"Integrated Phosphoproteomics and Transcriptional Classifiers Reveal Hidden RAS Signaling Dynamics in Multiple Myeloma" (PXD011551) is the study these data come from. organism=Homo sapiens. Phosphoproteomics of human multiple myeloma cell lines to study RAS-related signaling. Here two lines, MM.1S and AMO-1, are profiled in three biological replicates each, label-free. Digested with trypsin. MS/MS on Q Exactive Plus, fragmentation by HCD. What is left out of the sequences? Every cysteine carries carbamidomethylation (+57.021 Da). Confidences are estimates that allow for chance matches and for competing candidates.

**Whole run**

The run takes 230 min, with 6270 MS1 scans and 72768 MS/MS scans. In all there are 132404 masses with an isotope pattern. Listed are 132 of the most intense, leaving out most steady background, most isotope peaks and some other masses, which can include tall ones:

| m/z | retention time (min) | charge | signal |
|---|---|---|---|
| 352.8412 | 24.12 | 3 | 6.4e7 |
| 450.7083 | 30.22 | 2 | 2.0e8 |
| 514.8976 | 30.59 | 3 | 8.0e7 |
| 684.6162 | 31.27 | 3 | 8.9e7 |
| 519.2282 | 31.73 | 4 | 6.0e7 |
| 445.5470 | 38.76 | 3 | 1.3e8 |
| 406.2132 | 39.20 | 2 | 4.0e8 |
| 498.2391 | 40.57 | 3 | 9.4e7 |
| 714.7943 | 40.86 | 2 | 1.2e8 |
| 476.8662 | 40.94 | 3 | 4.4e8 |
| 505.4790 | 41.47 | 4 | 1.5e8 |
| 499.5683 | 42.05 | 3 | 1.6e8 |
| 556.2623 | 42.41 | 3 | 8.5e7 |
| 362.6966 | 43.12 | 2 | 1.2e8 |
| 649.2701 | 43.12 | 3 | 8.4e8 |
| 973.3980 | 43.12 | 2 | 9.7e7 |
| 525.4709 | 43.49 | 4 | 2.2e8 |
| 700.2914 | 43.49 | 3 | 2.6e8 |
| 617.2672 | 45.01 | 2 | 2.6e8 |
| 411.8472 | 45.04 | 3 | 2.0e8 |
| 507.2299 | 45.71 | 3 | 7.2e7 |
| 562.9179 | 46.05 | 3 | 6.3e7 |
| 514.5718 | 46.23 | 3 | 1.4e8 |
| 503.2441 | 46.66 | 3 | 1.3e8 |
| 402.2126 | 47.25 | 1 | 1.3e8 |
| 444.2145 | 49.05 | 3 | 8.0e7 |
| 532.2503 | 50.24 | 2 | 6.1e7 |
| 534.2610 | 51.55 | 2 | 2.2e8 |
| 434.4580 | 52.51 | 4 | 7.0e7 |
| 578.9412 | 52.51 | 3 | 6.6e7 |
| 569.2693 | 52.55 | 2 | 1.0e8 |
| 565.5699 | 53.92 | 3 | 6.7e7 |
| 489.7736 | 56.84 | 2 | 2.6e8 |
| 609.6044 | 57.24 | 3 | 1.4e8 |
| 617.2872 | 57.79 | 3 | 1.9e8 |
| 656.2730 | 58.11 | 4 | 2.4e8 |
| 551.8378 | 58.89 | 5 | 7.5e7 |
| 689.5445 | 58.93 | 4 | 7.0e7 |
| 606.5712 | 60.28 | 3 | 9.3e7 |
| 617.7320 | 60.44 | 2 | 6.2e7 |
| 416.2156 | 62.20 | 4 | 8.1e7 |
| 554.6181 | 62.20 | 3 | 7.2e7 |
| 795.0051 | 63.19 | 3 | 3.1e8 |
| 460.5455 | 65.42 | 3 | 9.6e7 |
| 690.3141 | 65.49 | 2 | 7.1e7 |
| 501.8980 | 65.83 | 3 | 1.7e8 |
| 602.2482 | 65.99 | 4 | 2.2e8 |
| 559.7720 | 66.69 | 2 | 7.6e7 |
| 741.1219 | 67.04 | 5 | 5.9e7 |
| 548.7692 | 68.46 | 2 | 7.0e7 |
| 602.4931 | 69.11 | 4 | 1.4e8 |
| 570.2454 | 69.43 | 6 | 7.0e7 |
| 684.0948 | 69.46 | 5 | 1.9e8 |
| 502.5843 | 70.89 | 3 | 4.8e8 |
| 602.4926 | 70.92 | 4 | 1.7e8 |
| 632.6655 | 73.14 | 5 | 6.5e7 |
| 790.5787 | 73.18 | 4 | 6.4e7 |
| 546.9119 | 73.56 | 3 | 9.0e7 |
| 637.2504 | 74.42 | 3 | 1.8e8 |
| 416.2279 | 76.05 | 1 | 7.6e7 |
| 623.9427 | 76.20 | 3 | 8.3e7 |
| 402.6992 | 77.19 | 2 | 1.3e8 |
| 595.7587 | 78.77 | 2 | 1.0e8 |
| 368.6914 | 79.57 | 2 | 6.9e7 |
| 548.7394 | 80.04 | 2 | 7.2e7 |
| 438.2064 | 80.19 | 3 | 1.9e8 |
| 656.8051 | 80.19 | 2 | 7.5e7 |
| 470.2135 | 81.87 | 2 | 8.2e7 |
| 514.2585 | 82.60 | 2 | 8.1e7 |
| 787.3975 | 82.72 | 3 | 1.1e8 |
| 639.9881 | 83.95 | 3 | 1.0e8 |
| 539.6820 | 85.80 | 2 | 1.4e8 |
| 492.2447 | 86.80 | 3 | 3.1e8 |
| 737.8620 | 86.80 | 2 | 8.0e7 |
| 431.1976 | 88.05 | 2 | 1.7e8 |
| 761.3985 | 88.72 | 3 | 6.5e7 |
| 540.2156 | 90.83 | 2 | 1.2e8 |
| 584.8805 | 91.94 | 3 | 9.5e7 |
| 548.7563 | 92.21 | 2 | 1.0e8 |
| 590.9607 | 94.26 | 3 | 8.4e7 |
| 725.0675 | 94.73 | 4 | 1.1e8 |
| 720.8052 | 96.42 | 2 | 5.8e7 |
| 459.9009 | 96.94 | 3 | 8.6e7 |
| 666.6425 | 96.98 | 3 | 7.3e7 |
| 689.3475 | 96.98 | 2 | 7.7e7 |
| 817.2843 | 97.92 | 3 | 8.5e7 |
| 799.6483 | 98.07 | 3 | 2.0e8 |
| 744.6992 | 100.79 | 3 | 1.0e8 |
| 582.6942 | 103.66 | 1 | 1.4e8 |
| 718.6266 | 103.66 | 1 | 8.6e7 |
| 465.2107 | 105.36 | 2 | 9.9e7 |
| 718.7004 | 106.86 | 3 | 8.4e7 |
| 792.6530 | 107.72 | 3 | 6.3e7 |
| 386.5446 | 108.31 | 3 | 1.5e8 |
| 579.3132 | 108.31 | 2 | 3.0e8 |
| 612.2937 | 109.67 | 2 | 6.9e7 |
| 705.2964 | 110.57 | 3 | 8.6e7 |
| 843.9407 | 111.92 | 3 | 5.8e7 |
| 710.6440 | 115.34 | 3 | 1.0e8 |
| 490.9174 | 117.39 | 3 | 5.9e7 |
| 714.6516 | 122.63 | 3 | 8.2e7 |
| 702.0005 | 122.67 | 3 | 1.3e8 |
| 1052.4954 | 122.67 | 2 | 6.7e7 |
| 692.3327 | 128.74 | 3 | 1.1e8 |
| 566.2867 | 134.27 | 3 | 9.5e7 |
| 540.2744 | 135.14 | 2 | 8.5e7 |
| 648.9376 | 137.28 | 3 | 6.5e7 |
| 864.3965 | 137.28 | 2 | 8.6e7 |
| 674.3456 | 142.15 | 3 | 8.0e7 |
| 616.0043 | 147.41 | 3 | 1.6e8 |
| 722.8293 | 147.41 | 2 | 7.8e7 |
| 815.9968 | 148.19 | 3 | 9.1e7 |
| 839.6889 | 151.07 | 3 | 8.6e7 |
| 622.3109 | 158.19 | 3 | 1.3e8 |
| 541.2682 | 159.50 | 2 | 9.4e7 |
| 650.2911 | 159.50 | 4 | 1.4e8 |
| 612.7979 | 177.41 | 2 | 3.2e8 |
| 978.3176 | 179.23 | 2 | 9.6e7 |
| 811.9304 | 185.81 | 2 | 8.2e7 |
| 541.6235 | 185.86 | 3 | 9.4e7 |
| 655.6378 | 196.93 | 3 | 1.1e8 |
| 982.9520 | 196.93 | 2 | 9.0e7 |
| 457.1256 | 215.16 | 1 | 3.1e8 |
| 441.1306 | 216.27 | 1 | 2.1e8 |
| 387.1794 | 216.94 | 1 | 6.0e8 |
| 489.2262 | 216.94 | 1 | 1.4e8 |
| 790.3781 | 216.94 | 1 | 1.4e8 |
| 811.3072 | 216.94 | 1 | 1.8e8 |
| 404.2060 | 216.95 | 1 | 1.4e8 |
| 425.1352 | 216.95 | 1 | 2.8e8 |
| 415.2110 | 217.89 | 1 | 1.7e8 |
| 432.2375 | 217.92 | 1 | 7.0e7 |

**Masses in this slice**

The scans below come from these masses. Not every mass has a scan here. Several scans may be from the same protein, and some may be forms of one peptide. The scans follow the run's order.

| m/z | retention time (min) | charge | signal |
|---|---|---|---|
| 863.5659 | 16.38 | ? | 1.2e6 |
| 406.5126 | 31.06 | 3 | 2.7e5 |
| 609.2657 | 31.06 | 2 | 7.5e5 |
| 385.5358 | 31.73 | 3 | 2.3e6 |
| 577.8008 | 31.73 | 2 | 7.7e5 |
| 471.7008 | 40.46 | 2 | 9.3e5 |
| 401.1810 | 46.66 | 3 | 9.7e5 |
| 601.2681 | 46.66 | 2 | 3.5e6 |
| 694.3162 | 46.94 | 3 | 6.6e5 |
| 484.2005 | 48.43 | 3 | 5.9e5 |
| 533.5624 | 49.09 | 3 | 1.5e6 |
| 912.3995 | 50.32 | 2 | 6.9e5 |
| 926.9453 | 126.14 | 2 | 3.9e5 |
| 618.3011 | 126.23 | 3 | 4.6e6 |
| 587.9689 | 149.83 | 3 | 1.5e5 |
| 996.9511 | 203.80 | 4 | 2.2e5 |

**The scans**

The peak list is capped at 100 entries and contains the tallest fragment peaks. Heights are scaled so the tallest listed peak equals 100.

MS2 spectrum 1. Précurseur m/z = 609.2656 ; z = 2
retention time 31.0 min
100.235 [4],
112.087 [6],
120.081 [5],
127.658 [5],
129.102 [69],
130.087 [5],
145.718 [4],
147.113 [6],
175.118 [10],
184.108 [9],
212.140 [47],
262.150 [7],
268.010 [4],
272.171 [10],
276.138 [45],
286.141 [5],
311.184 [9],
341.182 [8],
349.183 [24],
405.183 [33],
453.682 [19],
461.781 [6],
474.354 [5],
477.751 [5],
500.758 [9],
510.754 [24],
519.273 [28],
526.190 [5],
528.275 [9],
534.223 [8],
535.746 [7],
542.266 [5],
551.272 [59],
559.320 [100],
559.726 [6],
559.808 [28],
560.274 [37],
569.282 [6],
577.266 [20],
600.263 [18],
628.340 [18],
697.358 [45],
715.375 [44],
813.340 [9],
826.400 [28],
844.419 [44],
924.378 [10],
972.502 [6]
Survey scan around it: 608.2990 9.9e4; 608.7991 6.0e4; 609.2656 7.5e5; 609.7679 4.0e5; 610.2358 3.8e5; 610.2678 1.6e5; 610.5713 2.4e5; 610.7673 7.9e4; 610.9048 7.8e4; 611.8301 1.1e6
ID: M[Oxidation]KESS[Phospho]PLSSR
Estimated confidence: 95%
Alternatives: none in contention
Protein: Phosphatidate phosphatase LPIN1 (LPIN1, Q14693)
Fragment annotation: 112.09 [immonium R-17]; 175.12 [y1]; 212.14 [b2-64]; 262.15 [y2]; 276.14 [b2]; 341.18 [b3-64]; 349.18 [y3]; 405.18 [b3]; 535.75 [y9(2+)]; 559.32 [y5]; 560.27 [prec-98(2+)]; 577.27 [prec-64(2+)]; 600.26 [prec-18(2+)]; 628.34 [y6-98]; 715.38 [y7-98]; 844.42 [y8-98]; 924.38 [y8-18]; 972.50 [y9-98]

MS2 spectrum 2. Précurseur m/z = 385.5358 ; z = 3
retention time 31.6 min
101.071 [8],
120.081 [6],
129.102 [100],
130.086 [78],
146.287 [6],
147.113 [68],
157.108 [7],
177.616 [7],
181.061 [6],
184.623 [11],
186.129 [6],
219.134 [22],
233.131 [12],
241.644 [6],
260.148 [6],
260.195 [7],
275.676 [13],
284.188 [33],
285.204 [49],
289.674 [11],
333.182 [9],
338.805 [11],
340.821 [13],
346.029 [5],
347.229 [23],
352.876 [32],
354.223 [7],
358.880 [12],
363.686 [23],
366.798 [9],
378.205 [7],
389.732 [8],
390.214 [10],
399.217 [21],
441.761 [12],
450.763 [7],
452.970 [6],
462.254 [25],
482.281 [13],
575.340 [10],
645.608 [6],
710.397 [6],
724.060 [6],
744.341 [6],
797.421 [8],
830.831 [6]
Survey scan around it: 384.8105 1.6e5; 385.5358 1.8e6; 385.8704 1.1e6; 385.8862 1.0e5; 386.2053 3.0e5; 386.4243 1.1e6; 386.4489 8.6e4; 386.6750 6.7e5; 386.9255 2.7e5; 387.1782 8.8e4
ID: RKS[Phospho]QLDSLK
Estimated confidence: 99%
Alternatives: none in contention
Protein: Phosphatidate phosphatase LPIN1 (LPIN1, Q14693)
Fragment annotation: 101.07 [immonium Q]; 129.10 [y1-18]; 130.09 [y1-17]; 147.11 [y1]; 177.62 [b3-98(2+)]; 241.64 [b4-98(2+)]; 260.20 [y2]; 285.20 [b2]; 347.23 [y3]; 352.88 [prec-98(3+)]; 354.22 [b3-98]; 399.22 [b7-98(2+)]; 450.76 [y8-98(2+)]; 462.25 [y4]; 482.28 [b4-98]; 575.34 [y5]; 710.40 [b6-98]; 797.42 [b7-98]

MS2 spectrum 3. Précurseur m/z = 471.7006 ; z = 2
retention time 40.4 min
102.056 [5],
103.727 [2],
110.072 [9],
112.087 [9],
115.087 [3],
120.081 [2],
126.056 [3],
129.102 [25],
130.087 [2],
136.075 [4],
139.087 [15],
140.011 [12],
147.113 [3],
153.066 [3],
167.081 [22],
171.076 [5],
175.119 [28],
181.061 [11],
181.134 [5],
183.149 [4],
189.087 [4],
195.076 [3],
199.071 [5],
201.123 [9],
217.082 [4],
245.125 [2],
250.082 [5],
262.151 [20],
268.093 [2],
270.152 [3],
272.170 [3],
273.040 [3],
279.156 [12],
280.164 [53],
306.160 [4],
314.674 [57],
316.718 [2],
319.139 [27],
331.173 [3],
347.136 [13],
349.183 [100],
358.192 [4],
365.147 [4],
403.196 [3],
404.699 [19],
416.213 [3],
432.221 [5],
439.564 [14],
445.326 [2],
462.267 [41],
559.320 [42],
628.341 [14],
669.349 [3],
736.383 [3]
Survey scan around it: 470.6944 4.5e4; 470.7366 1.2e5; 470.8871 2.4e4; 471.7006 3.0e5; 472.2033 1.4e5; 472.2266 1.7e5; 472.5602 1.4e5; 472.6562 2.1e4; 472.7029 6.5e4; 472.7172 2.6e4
Compared with scan 1, this peptide measures about 275.13 Da lighter. Recurring here: scan 1's y1, y2, y3 and y5.
ID: ESS[Phospho]PLSSR
Estimated confidence: 99%
Alternatives: none in contention
Protein: Phosphatidate phosphatase LPIN1 (LPIN1, Q14693)
Fragment annotation: 102.06 [a1]; 112.09 [immonium R-17]; 175.12 [y1]; 189.09 [a2]; 199.07 [b2-18]; 201.12 [LS internal]; 217.08 [b2]; 245.13 [y2-17]; 262.15 [y2]; 280.16 [y5(2+)]; 314.67 [y6-98(2+)]; 331.17 [y3-18]; 349.18 [y3]; 358.19 [y7-98(2+)]; 462.27 [y4]; 559.32 [y5]; 628.34 [y6-98]

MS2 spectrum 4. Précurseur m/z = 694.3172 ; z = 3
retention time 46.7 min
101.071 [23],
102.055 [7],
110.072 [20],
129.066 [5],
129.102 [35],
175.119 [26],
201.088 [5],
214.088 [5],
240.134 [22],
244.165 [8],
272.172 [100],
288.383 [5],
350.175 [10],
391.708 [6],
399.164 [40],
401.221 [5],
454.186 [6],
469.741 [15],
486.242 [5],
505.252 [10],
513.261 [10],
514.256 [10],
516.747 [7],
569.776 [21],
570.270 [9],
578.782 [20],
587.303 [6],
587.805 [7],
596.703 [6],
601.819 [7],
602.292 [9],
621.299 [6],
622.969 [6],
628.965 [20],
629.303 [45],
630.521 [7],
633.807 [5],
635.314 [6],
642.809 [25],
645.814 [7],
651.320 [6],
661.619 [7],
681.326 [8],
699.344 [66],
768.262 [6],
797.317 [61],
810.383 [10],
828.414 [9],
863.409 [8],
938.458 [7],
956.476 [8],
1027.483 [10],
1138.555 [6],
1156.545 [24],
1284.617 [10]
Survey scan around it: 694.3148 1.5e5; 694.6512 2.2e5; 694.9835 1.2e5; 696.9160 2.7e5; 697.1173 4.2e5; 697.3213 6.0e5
ID: EKADREVQAEQPSSSS[Phospho]PR
Estimated confidence: 75%
Alternatives: EKADREVQAEQPSSS[Phospho]SPR (10%); EKADREVQAEQPSS[Phospho]SSPR (5%)
The peaks do not settle the modification site.
Protein: RNA-binding motif protein, X-linked 2 (RBMX2, Q9Y388)
Fragment annotation (top candidate): 101.07 [immonium Q]; 102.06 [a1]; 175.12 [y1]; 201.09 [AE internal]; 240.13 [b2-18]; 272.17 [y2]; 350.18 [y7-98(2+)]; 399.16 [y7(2+)]; 454.19 [y8-18(2+)]; 469.74 [b8-18(2+)]; 505.25 [b9-18(2+)]; 514.26 [b9(2+)]; 569.78 [b10-18(2+)]; 570.27 [b10-17(2+)]; 578.78 [b10(2+)]; 602.29 [y6-98]; 633.81 [b11-18(2+)]; 642.81 [b11(2+)]; 699.34 [y7-98]; 797.32 [y7]; 828.41 [b7]; 863.41 [y16-98(2+)]; 938.46 [b8-18]; 956.48 [b8]; 1027.48 [y10-98]; 1138.56 [b10-18]; 1156.55 [b10]; 1284.62 [b11]

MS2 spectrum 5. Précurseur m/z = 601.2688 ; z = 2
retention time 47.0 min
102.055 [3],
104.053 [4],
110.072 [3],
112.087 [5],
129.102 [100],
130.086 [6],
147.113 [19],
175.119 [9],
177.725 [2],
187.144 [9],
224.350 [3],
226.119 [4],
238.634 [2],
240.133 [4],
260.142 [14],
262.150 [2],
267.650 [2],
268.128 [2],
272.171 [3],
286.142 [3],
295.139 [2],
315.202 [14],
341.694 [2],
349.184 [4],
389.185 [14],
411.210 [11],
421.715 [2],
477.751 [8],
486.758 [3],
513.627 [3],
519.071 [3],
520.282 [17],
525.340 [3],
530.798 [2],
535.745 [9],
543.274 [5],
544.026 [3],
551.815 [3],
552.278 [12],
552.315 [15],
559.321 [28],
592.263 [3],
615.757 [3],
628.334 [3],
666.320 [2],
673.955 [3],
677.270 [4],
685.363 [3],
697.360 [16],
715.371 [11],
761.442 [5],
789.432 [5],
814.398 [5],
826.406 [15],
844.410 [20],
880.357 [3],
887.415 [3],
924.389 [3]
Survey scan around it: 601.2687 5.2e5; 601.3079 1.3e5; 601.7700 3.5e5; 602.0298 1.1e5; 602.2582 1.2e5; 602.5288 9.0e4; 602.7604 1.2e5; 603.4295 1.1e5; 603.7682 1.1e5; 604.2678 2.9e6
Relative to scan 1, the neutral mass is about 15.99 Da lighter. Recurring here: that scan's y1, y2, y3, y5 and y9(2+). Shifted by that mass: that scan's b2 to 260.14, b3 to 389.19.
ID: MKESS[Phospho]PLSSR
Estimated confidence: 90%
Alternatives: MKES[Phospho]SPLSSR (10%)
The peaks do not settle the modification site.
Protein: Phosphatidate phosphatase LPIN1 (LPIN1, Q14693)
Fragment annotation (top candidate): 102.06 [immonium E]; 104.05 [immonium M]; 112.09 [immonium R-17]; 175.12 [y1]; 260.14 [b2]; 262.15 [y2]; 349.18 [y3]; 389.19 [b3]; 421.72 [b8-98(2+)]; 486.76 [y9-98(2+)]; 535.75 [y9(2+)]; 552.28 [prec-98(2+)]; 559.32 [y5]; 592.26 [prec-18(2+)]; 628.33 [y6-98]; 715.37 [y7-98]; 844.41 [y8-98]; 924.39 [y8-18]

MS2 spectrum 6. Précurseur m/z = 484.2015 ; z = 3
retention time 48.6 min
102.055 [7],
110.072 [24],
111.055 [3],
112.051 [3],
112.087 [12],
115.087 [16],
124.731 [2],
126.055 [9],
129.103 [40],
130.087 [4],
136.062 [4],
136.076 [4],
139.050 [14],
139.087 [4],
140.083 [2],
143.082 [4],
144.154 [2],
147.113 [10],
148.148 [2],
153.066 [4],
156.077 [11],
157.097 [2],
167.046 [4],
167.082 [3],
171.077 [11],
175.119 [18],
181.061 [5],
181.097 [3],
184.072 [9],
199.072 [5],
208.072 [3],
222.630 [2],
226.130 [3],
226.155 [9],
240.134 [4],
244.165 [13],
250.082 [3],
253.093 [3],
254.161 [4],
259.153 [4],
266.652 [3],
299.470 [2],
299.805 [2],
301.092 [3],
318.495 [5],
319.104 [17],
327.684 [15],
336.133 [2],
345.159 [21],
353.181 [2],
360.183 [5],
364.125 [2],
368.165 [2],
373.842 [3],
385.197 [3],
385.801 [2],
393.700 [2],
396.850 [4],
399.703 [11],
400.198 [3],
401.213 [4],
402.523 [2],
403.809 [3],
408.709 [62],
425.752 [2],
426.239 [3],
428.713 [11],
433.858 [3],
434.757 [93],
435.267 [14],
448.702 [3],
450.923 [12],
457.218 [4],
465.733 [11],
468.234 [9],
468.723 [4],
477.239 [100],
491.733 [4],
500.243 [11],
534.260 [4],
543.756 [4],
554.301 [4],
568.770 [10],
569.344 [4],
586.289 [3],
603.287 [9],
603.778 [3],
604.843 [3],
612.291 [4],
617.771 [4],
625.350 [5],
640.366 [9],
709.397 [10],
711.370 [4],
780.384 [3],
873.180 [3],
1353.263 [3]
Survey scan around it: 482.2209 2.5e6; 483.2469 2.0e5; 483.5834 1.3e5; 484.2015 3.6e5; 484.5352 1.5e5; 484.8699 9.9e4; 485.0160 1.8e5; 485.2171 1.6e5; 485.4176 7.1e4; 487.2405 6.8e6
ID: ESS[Phospho]NPSDRWRH
Estimated confidence: 95%
Alternatives: ES[Phospho]SNPSDRWRH (5%)
The peaks do not settle the modification site.
Protein: RNA-binding motif protein, X-linked 2 (RBMX2, Q9Y388)
Fragment annotation (top candidate): 102.06 [a1]; 110.07 [immonium H]; 112.09 [immonium R-17]; 156.08 [y1]; 199.07 [b2-18]; 327.68 [y4(2+)]; 385.20 [y5(2+)]; 428.71 [y6(2+)]; 468.23 [y7-18(2+)]; 468.72 [y7-17(2+)]; 477.24 [y7(2+)]; 534.26 [y8(2+)]; 568.77 [y9-98(2+)]; 612.29 [y10-98(2+)]

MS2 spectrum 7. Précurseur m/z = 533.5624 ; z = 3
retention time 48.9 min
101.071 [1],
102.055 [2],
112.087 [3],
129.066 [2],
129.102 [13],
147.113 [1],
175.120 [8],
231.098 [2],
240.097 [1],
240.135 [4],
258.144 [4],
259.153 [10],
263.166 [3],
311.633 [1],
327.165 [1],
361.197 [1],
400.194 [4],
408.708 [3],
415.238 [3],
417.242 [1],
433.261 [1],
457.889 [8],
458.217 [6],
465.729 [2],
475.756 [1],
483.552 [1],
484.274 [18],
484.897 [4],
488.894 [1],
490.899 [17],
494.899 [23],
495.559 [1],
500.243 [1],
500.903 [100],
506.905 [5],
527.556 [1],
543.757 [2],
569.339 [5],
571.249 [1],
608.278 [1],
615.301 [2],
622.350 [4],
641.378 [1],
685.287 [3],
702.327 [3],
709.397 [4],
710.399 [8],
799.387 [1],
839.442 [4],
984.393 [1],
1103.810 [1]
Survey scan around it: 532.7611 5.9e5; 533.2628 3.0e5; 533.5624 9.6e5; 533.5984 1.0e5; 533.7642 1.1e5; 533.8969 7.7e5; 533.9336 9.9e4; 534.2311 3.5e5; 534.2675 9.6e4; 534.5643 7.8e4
ID: ERESS[Phospho]NPSDRWR
Estimated confidence: 90%
Alternatives: ERES[Phospho]SNPSDRWR (10%)
The peaks do not settle the modification site.
Protein: RNA-binding motif protein, X-linked 2 (RBMX2, Q9Y388)
Fragment annotation (top candidate): 102.06 [a1]; 112.09 [immonium R-17]; 175.12 [y1]; 259.15 [y3(2+)]; 361.20 [y2]; 400.19 [y6-17(2+)]; 408.71 [y6(2+)]; 465.73 [y7(2+)]; 500.24 [y8-98(2+)]; 500.90 [prec-98(3+)]; 527.56 [prec-18(3+)]; 543.76 [y9-98(2+)]; 571.25 [b5-98]; 608.28 [y10-98(2+)]; 615.30 [y4-17]; 685.29 [b6-98]; 702.33 [y5-17]; 799.39 [y6-17]; 984.39 [b9-98]

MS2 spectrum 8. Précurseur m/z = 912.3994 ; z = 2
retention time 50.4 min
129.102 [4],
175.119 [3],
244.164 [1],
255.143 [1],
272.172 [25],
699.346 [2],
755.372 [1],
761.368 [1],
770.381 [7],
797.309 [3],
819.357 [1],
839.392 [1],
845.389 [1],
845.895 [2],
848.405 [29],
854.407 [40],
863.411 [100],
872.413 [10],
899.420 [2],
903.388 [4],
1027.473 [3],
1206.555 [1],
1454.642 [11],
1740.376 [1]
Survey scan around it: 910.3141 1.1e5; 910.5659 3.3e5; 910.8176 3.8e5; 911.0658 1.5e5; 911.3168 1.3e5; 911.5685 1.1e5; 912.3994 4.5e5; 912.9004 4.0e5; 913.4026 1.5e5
ID: ADREVQAEQPSSSS[Phospho]PR
Estimated confidence: 70%
Alternatives: ADREVQAEQPSS[Phospho]SSPR (5%); ADREVQAEQPSSS[Phospho]SPR (5%); ADREVQAEQPS[Phospho]SSSPR (5%)
The peaks do not settle the modification site.
Protein: RNA-binding motif protein, X-linked 2 (RBMX2, Q9Y388)
Fragment annotation (top candidate): 175.12 [y1]; 255.14 [y2-17]; 272.17 [y2]; 699.35 [b6]; 770.38 [b7]; 797.31 [y7]; 819.36 [y14(2+)]; 863.41 [prec-98(2+)]; 899.42 [b8]; 903.39 [prec-18(2+)]; 1027.47 [b9]; 1454.64 [b14-98]

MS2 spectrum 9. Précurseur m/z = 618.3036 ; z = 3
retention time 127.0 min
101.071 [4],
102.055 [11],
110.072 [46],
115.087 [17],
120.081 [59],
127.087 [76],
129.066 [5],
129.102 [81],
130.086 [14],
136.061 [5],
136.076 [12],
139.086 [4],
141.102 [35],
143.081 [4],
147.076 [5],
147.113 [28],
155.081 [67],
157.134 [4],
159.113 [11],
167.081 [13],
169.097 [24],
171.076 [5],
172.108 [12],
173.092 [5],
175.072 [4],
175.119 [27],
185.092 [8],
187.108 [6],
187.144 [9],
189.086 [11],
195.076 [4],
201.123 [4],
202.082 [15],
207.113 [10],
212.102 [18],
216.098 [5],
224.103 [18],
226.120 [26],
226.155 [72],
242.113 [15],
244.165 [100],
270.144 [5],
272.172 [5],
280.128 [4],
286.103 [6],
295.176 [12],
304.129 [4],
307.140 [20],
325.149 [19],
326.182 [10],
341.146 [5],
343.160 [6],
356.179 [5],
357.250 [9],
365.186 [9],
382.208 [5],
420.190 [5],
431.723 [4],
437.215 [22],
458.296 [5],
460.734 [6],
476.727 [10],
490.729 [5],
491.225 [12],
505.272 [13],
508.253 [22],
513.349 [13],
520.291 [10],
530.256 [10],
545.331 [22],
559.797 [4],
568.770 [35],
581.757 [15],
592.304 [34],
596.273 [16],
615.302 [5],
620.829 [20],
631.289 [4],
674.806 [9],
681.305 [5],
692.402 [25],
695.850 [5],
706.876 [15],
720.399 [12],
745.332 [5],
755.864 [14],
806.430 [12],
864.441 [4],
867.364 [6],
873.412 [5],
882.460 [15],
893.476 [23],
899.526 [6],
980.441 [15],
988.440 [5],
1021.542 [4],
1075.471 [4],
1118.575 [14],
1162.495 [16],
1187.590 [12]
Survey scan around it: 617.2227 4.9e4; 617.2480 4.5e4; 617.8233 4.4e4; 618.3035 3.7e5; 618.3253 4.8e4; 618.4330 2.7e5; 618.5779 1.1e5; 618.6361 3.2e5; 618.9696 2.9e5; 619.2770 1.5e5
ID: GPSTPKS[Phospho]PGASNFSTLPK
Estimated confidence: 90%
Alternatives: none in contention
Protein: Ubiquitin carboxyl-terminal hydrolase 15 (USP15, Q9Y4E8)
Fragment annotation: 120.08 [immonium F]; 127.09 [a2]; 129.10 [y1-18]; 130.09 [y1-17]; 147.11 [y1]; 155.08 [b2]; 216.10 [GAS internal]; 224.10 [b3-18]; 226.12 [PGA internal]; 226.16 [y2-18]; 242.11 [b3]; 244.17 [y2]; 325.15 [b4-18]; 343.16 [b4]; 357.25 [y3]; 420.19 [ASNF internal]; 431.72 [b10-98(2+)]; 458.30 [y4]; 545.33 [y5]; 559.80 [y11(2+)]; 692.40 [y6]; 706.88 [y14-98(2+)]; 755.86 [y14(2+)]; 806.43 [y7]; 893.48 [y8]; 1021.54 [y10]; 1118.58 [y11]; 1187.59 [y12-98]

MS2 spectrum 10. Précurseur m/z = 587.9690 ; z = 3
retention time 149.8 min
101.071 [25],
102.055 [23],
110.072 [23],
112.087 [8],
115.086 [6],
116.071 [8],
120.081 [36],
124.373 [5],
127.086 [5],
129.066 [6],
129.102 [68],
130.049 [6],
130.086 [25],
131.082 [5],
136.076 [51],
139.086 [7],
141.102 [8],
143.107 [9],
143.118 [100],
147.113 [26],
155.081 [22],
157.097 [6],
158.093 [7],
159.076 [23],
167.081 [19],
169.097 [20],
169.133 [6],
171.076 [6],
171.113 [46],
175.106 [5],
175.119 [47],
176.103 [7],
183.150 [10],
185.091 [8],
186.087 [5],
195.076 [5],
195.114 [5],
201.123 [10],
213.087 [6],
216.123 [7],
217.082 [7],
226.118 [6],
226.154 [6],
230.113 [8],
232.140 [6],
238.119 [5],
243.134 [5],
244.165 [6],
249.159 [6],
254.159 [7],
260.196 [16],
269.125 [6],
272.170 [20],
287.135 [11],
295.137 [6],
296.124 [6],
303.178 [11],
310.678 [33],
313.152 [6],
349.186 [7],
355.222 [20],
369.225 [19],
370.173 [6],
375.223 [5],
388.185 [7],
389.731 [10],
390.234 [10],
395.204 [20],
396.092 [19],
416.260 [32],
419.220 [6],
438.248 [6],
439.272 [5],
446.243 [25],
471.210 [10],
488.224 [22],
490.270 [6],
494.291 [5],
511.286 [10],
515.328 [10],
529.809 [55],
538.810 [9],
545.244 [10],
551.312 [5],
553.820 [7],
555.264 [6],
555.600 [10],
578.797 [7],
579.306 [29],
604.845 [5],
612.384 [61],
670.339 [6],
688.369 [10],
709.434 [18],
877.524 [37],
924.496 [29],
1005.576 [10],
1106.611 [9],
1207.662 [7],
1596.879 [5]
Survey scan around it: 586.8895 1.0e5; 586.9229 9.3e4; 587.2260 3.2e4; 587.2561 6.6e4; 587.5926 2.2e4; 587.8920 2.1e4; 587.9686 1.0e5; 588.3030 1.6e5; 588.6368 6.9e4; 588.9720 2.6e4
ID: AVTGQTTQVS[Phospho]PPVIAGR
Estimated confidence: 99%
Alternatives: none in contention
Protein: Protein lin-54 homolog (LIN54, Q6MZP7)
Fragment annotation: 101.07 [immonium Q]; 112.09 [immonium R-17]; 143.12 [a2]; 158.09 [y1-17]; 171.11 [b2]; 175.12 [y1]; 232.14 [y2]; 244.17 [a3]; 269.13 [TGQ-18 internal]; 287.14 [TGQ internal]; 303.18 [y3]; 355.22 [y7(2+)]; 388.19 [TGQT internal]; 389.73 [y8-98(2+)]; 416.26 [y4]; 439.27 [y9-98(2+)]; 515.33 [y5]; 553.82 [y11-98(2+)]; 612.38 [y6]; 709.43 [y7]; 877.52 [y9-98]; 1005.58 [y10-98]; 1207.66 [y12-98]

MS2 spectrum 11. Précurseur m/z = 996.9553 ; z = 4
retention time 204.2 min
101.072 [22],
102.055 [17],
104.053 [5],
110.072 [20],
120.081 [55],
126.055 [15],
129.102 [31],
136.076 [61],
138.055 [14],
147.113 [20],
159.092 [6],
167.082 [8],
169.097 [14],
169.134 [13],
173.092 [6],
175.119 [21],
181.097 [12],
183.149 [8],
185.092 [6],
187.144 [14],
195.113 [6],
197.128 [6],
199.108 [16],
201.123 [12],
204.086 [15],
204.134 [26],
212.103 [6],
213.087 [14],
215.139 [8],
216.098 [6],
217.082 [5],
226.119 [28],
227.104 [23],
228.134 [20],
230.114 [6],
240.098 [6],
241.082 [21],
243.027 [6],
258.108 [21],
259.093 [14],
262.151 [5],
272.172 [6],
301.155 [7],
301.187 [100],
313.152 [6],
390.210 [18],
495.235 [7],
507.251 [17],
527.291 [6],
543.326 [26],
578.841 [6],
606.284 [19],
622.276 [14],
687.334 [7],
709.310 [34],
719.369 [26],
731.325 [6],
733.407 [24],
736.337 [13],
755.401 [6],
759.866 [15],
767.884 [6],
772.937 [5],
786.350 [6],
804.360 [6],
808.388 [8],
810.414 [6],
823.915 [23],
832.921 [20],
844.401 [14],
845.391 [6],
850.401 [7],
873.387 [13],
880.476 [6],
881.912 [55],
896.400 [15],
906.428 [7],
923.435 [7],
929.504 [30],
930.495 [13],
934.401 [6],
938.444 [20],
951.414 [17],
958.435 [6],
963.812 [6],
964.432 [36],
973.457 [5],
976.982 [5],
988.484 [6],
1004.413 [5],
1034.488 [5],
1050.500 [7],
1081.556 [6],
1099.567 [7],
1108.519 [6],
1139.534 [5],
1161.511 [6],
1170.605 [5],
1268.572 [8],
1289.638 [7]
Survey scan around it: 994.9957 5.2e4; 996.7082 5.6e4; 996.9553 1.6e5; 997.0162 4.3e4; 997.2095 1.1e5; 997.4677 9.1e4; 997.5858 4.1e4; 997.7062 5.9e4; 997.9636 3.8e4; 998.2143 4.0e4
ID: LGDNGEAFFVQETDNDQEVIPM[Oxidation]HLATS[Phospho]PILSEGASR picked at isotope +1
Estimated confidence: 70%
Alternatives: LGDNGEAFFVQETDNDQEVIPM[Oxidation]HLAT[Phospho]SPILSEGASR picked at isotope +1 (10%); none of these (20%)
The peaks do not settle the modification site.
Protein: Phosphatidate phosphatase LPIN1 (LPIN1, Q14693)
Fragment annotation (top candidate): 101.07 [immonium Q]; 102.06 [immonium E]; 104.05 [immonium M]; 110.07 [immonium H]; 120.08 [immonium F]; 175.12 [y1]; 216.10 [GAS internal]; 240.10 [GEA-18 internal]; 258.11 [GEA internal]; 262.15 [y2]; 390.21 [y4]; 495.24 [IPM[Oxidation]H internal]; 606.28 [y6]; 719.37 [y7]; 759.87 [y14(2+)]; 786.35 [b8-18]; 804.36 [b8]; 832.92 [y16-98(2+)]; 873.39 [y16-17(2+)]; 881.91 [y16(2+)]; 929.50 [y9]; 934.40 [b9-17]; 938.44 [y17(2+)]; 951.41 [b9]; 1050.50 [b10]; 1099.57 [y11-98]; 1161.51 [b11-17]; 1170.61 [y12-98]; 1268.57 [y12]

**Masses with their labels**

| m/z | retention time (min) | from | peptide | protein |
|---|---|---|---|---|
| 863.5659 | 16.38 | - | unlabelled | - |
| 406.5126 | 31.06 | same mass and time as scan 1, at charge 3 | M[Oxidation]KESS[Phospho]PLSSR | LPIN1 |
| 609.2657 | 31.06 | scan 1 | M[Oxidation]KESS[Phospho]PLSSR | LPIN1 |
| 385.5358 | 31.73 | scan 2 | RKS[Phospho]QLDSLK | LPIN1 |
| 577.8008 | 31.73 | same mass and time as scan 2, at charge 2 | RKS[Phospho]QLDSLK | LPIN1 |
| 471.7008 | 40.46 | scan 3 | ESS[Phospho]PLSSR | LPIN1 |
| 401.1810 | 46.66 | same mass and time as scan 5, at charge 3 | MKESS[Phospho]PLSSR (site uncertain) | LPIN1 |
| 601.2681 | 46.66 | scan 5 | MKESS[Phospho]PLSSR (site uncertain) | LPIN1 |
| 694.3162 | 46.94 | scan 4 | EKADREVQAEQPSSSS[Phospho]PR (site uncertain) | RBMX2 |
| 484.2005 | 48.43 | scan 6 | ESS[Phospho]NPSDRWRH (site uncertain) | RBMX2 |
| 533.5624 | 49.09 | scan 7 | ERESS[Phospho]NPSDRWR (site uncertain) | RBMX2 |
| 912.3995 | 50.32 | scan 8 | ADREVQAEQPSSSS[Phospho]PR (site uncertain) | RBMX2 |
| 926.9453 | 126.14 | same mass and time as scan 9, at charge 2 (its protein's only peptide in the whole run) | GPSTPKS[Phospho]PGASNFSTLPK | USP15 (rests on one peptide) |
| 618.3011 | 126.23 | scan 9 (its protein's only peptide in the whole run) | GPSTPKS[Phospho]PGASNFSTLPK | USP15 (rests on one peptide) |
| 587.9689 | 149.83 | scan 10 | AVTGQTTQVS[Phospho]PPVIAGR | LIN54 |
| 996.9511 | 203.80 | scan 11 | LGDNGEAFFVQETDNDQEVIPM[Oxidation]HLATS[Phospho]PILSEGASR picked at isotope +1 (site uncertain) | LPIN1 |

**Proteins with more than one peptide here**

- Scans 1, 2, 3, 5 and 11: 4 peptides of Phosphatidate phosphatase LPIN1 (LPIN1, Q14693). These scans cover residues 80-115, 160-168 and 290-299 of its 890 residues.
- Scans 4, 6, 7 and 8: 4 peptides of RNA-binding motif protein, X-linked 2 (RBMX2, Q9Y388). These scans cover residues 173-190 and 310-322 of its 322 residues.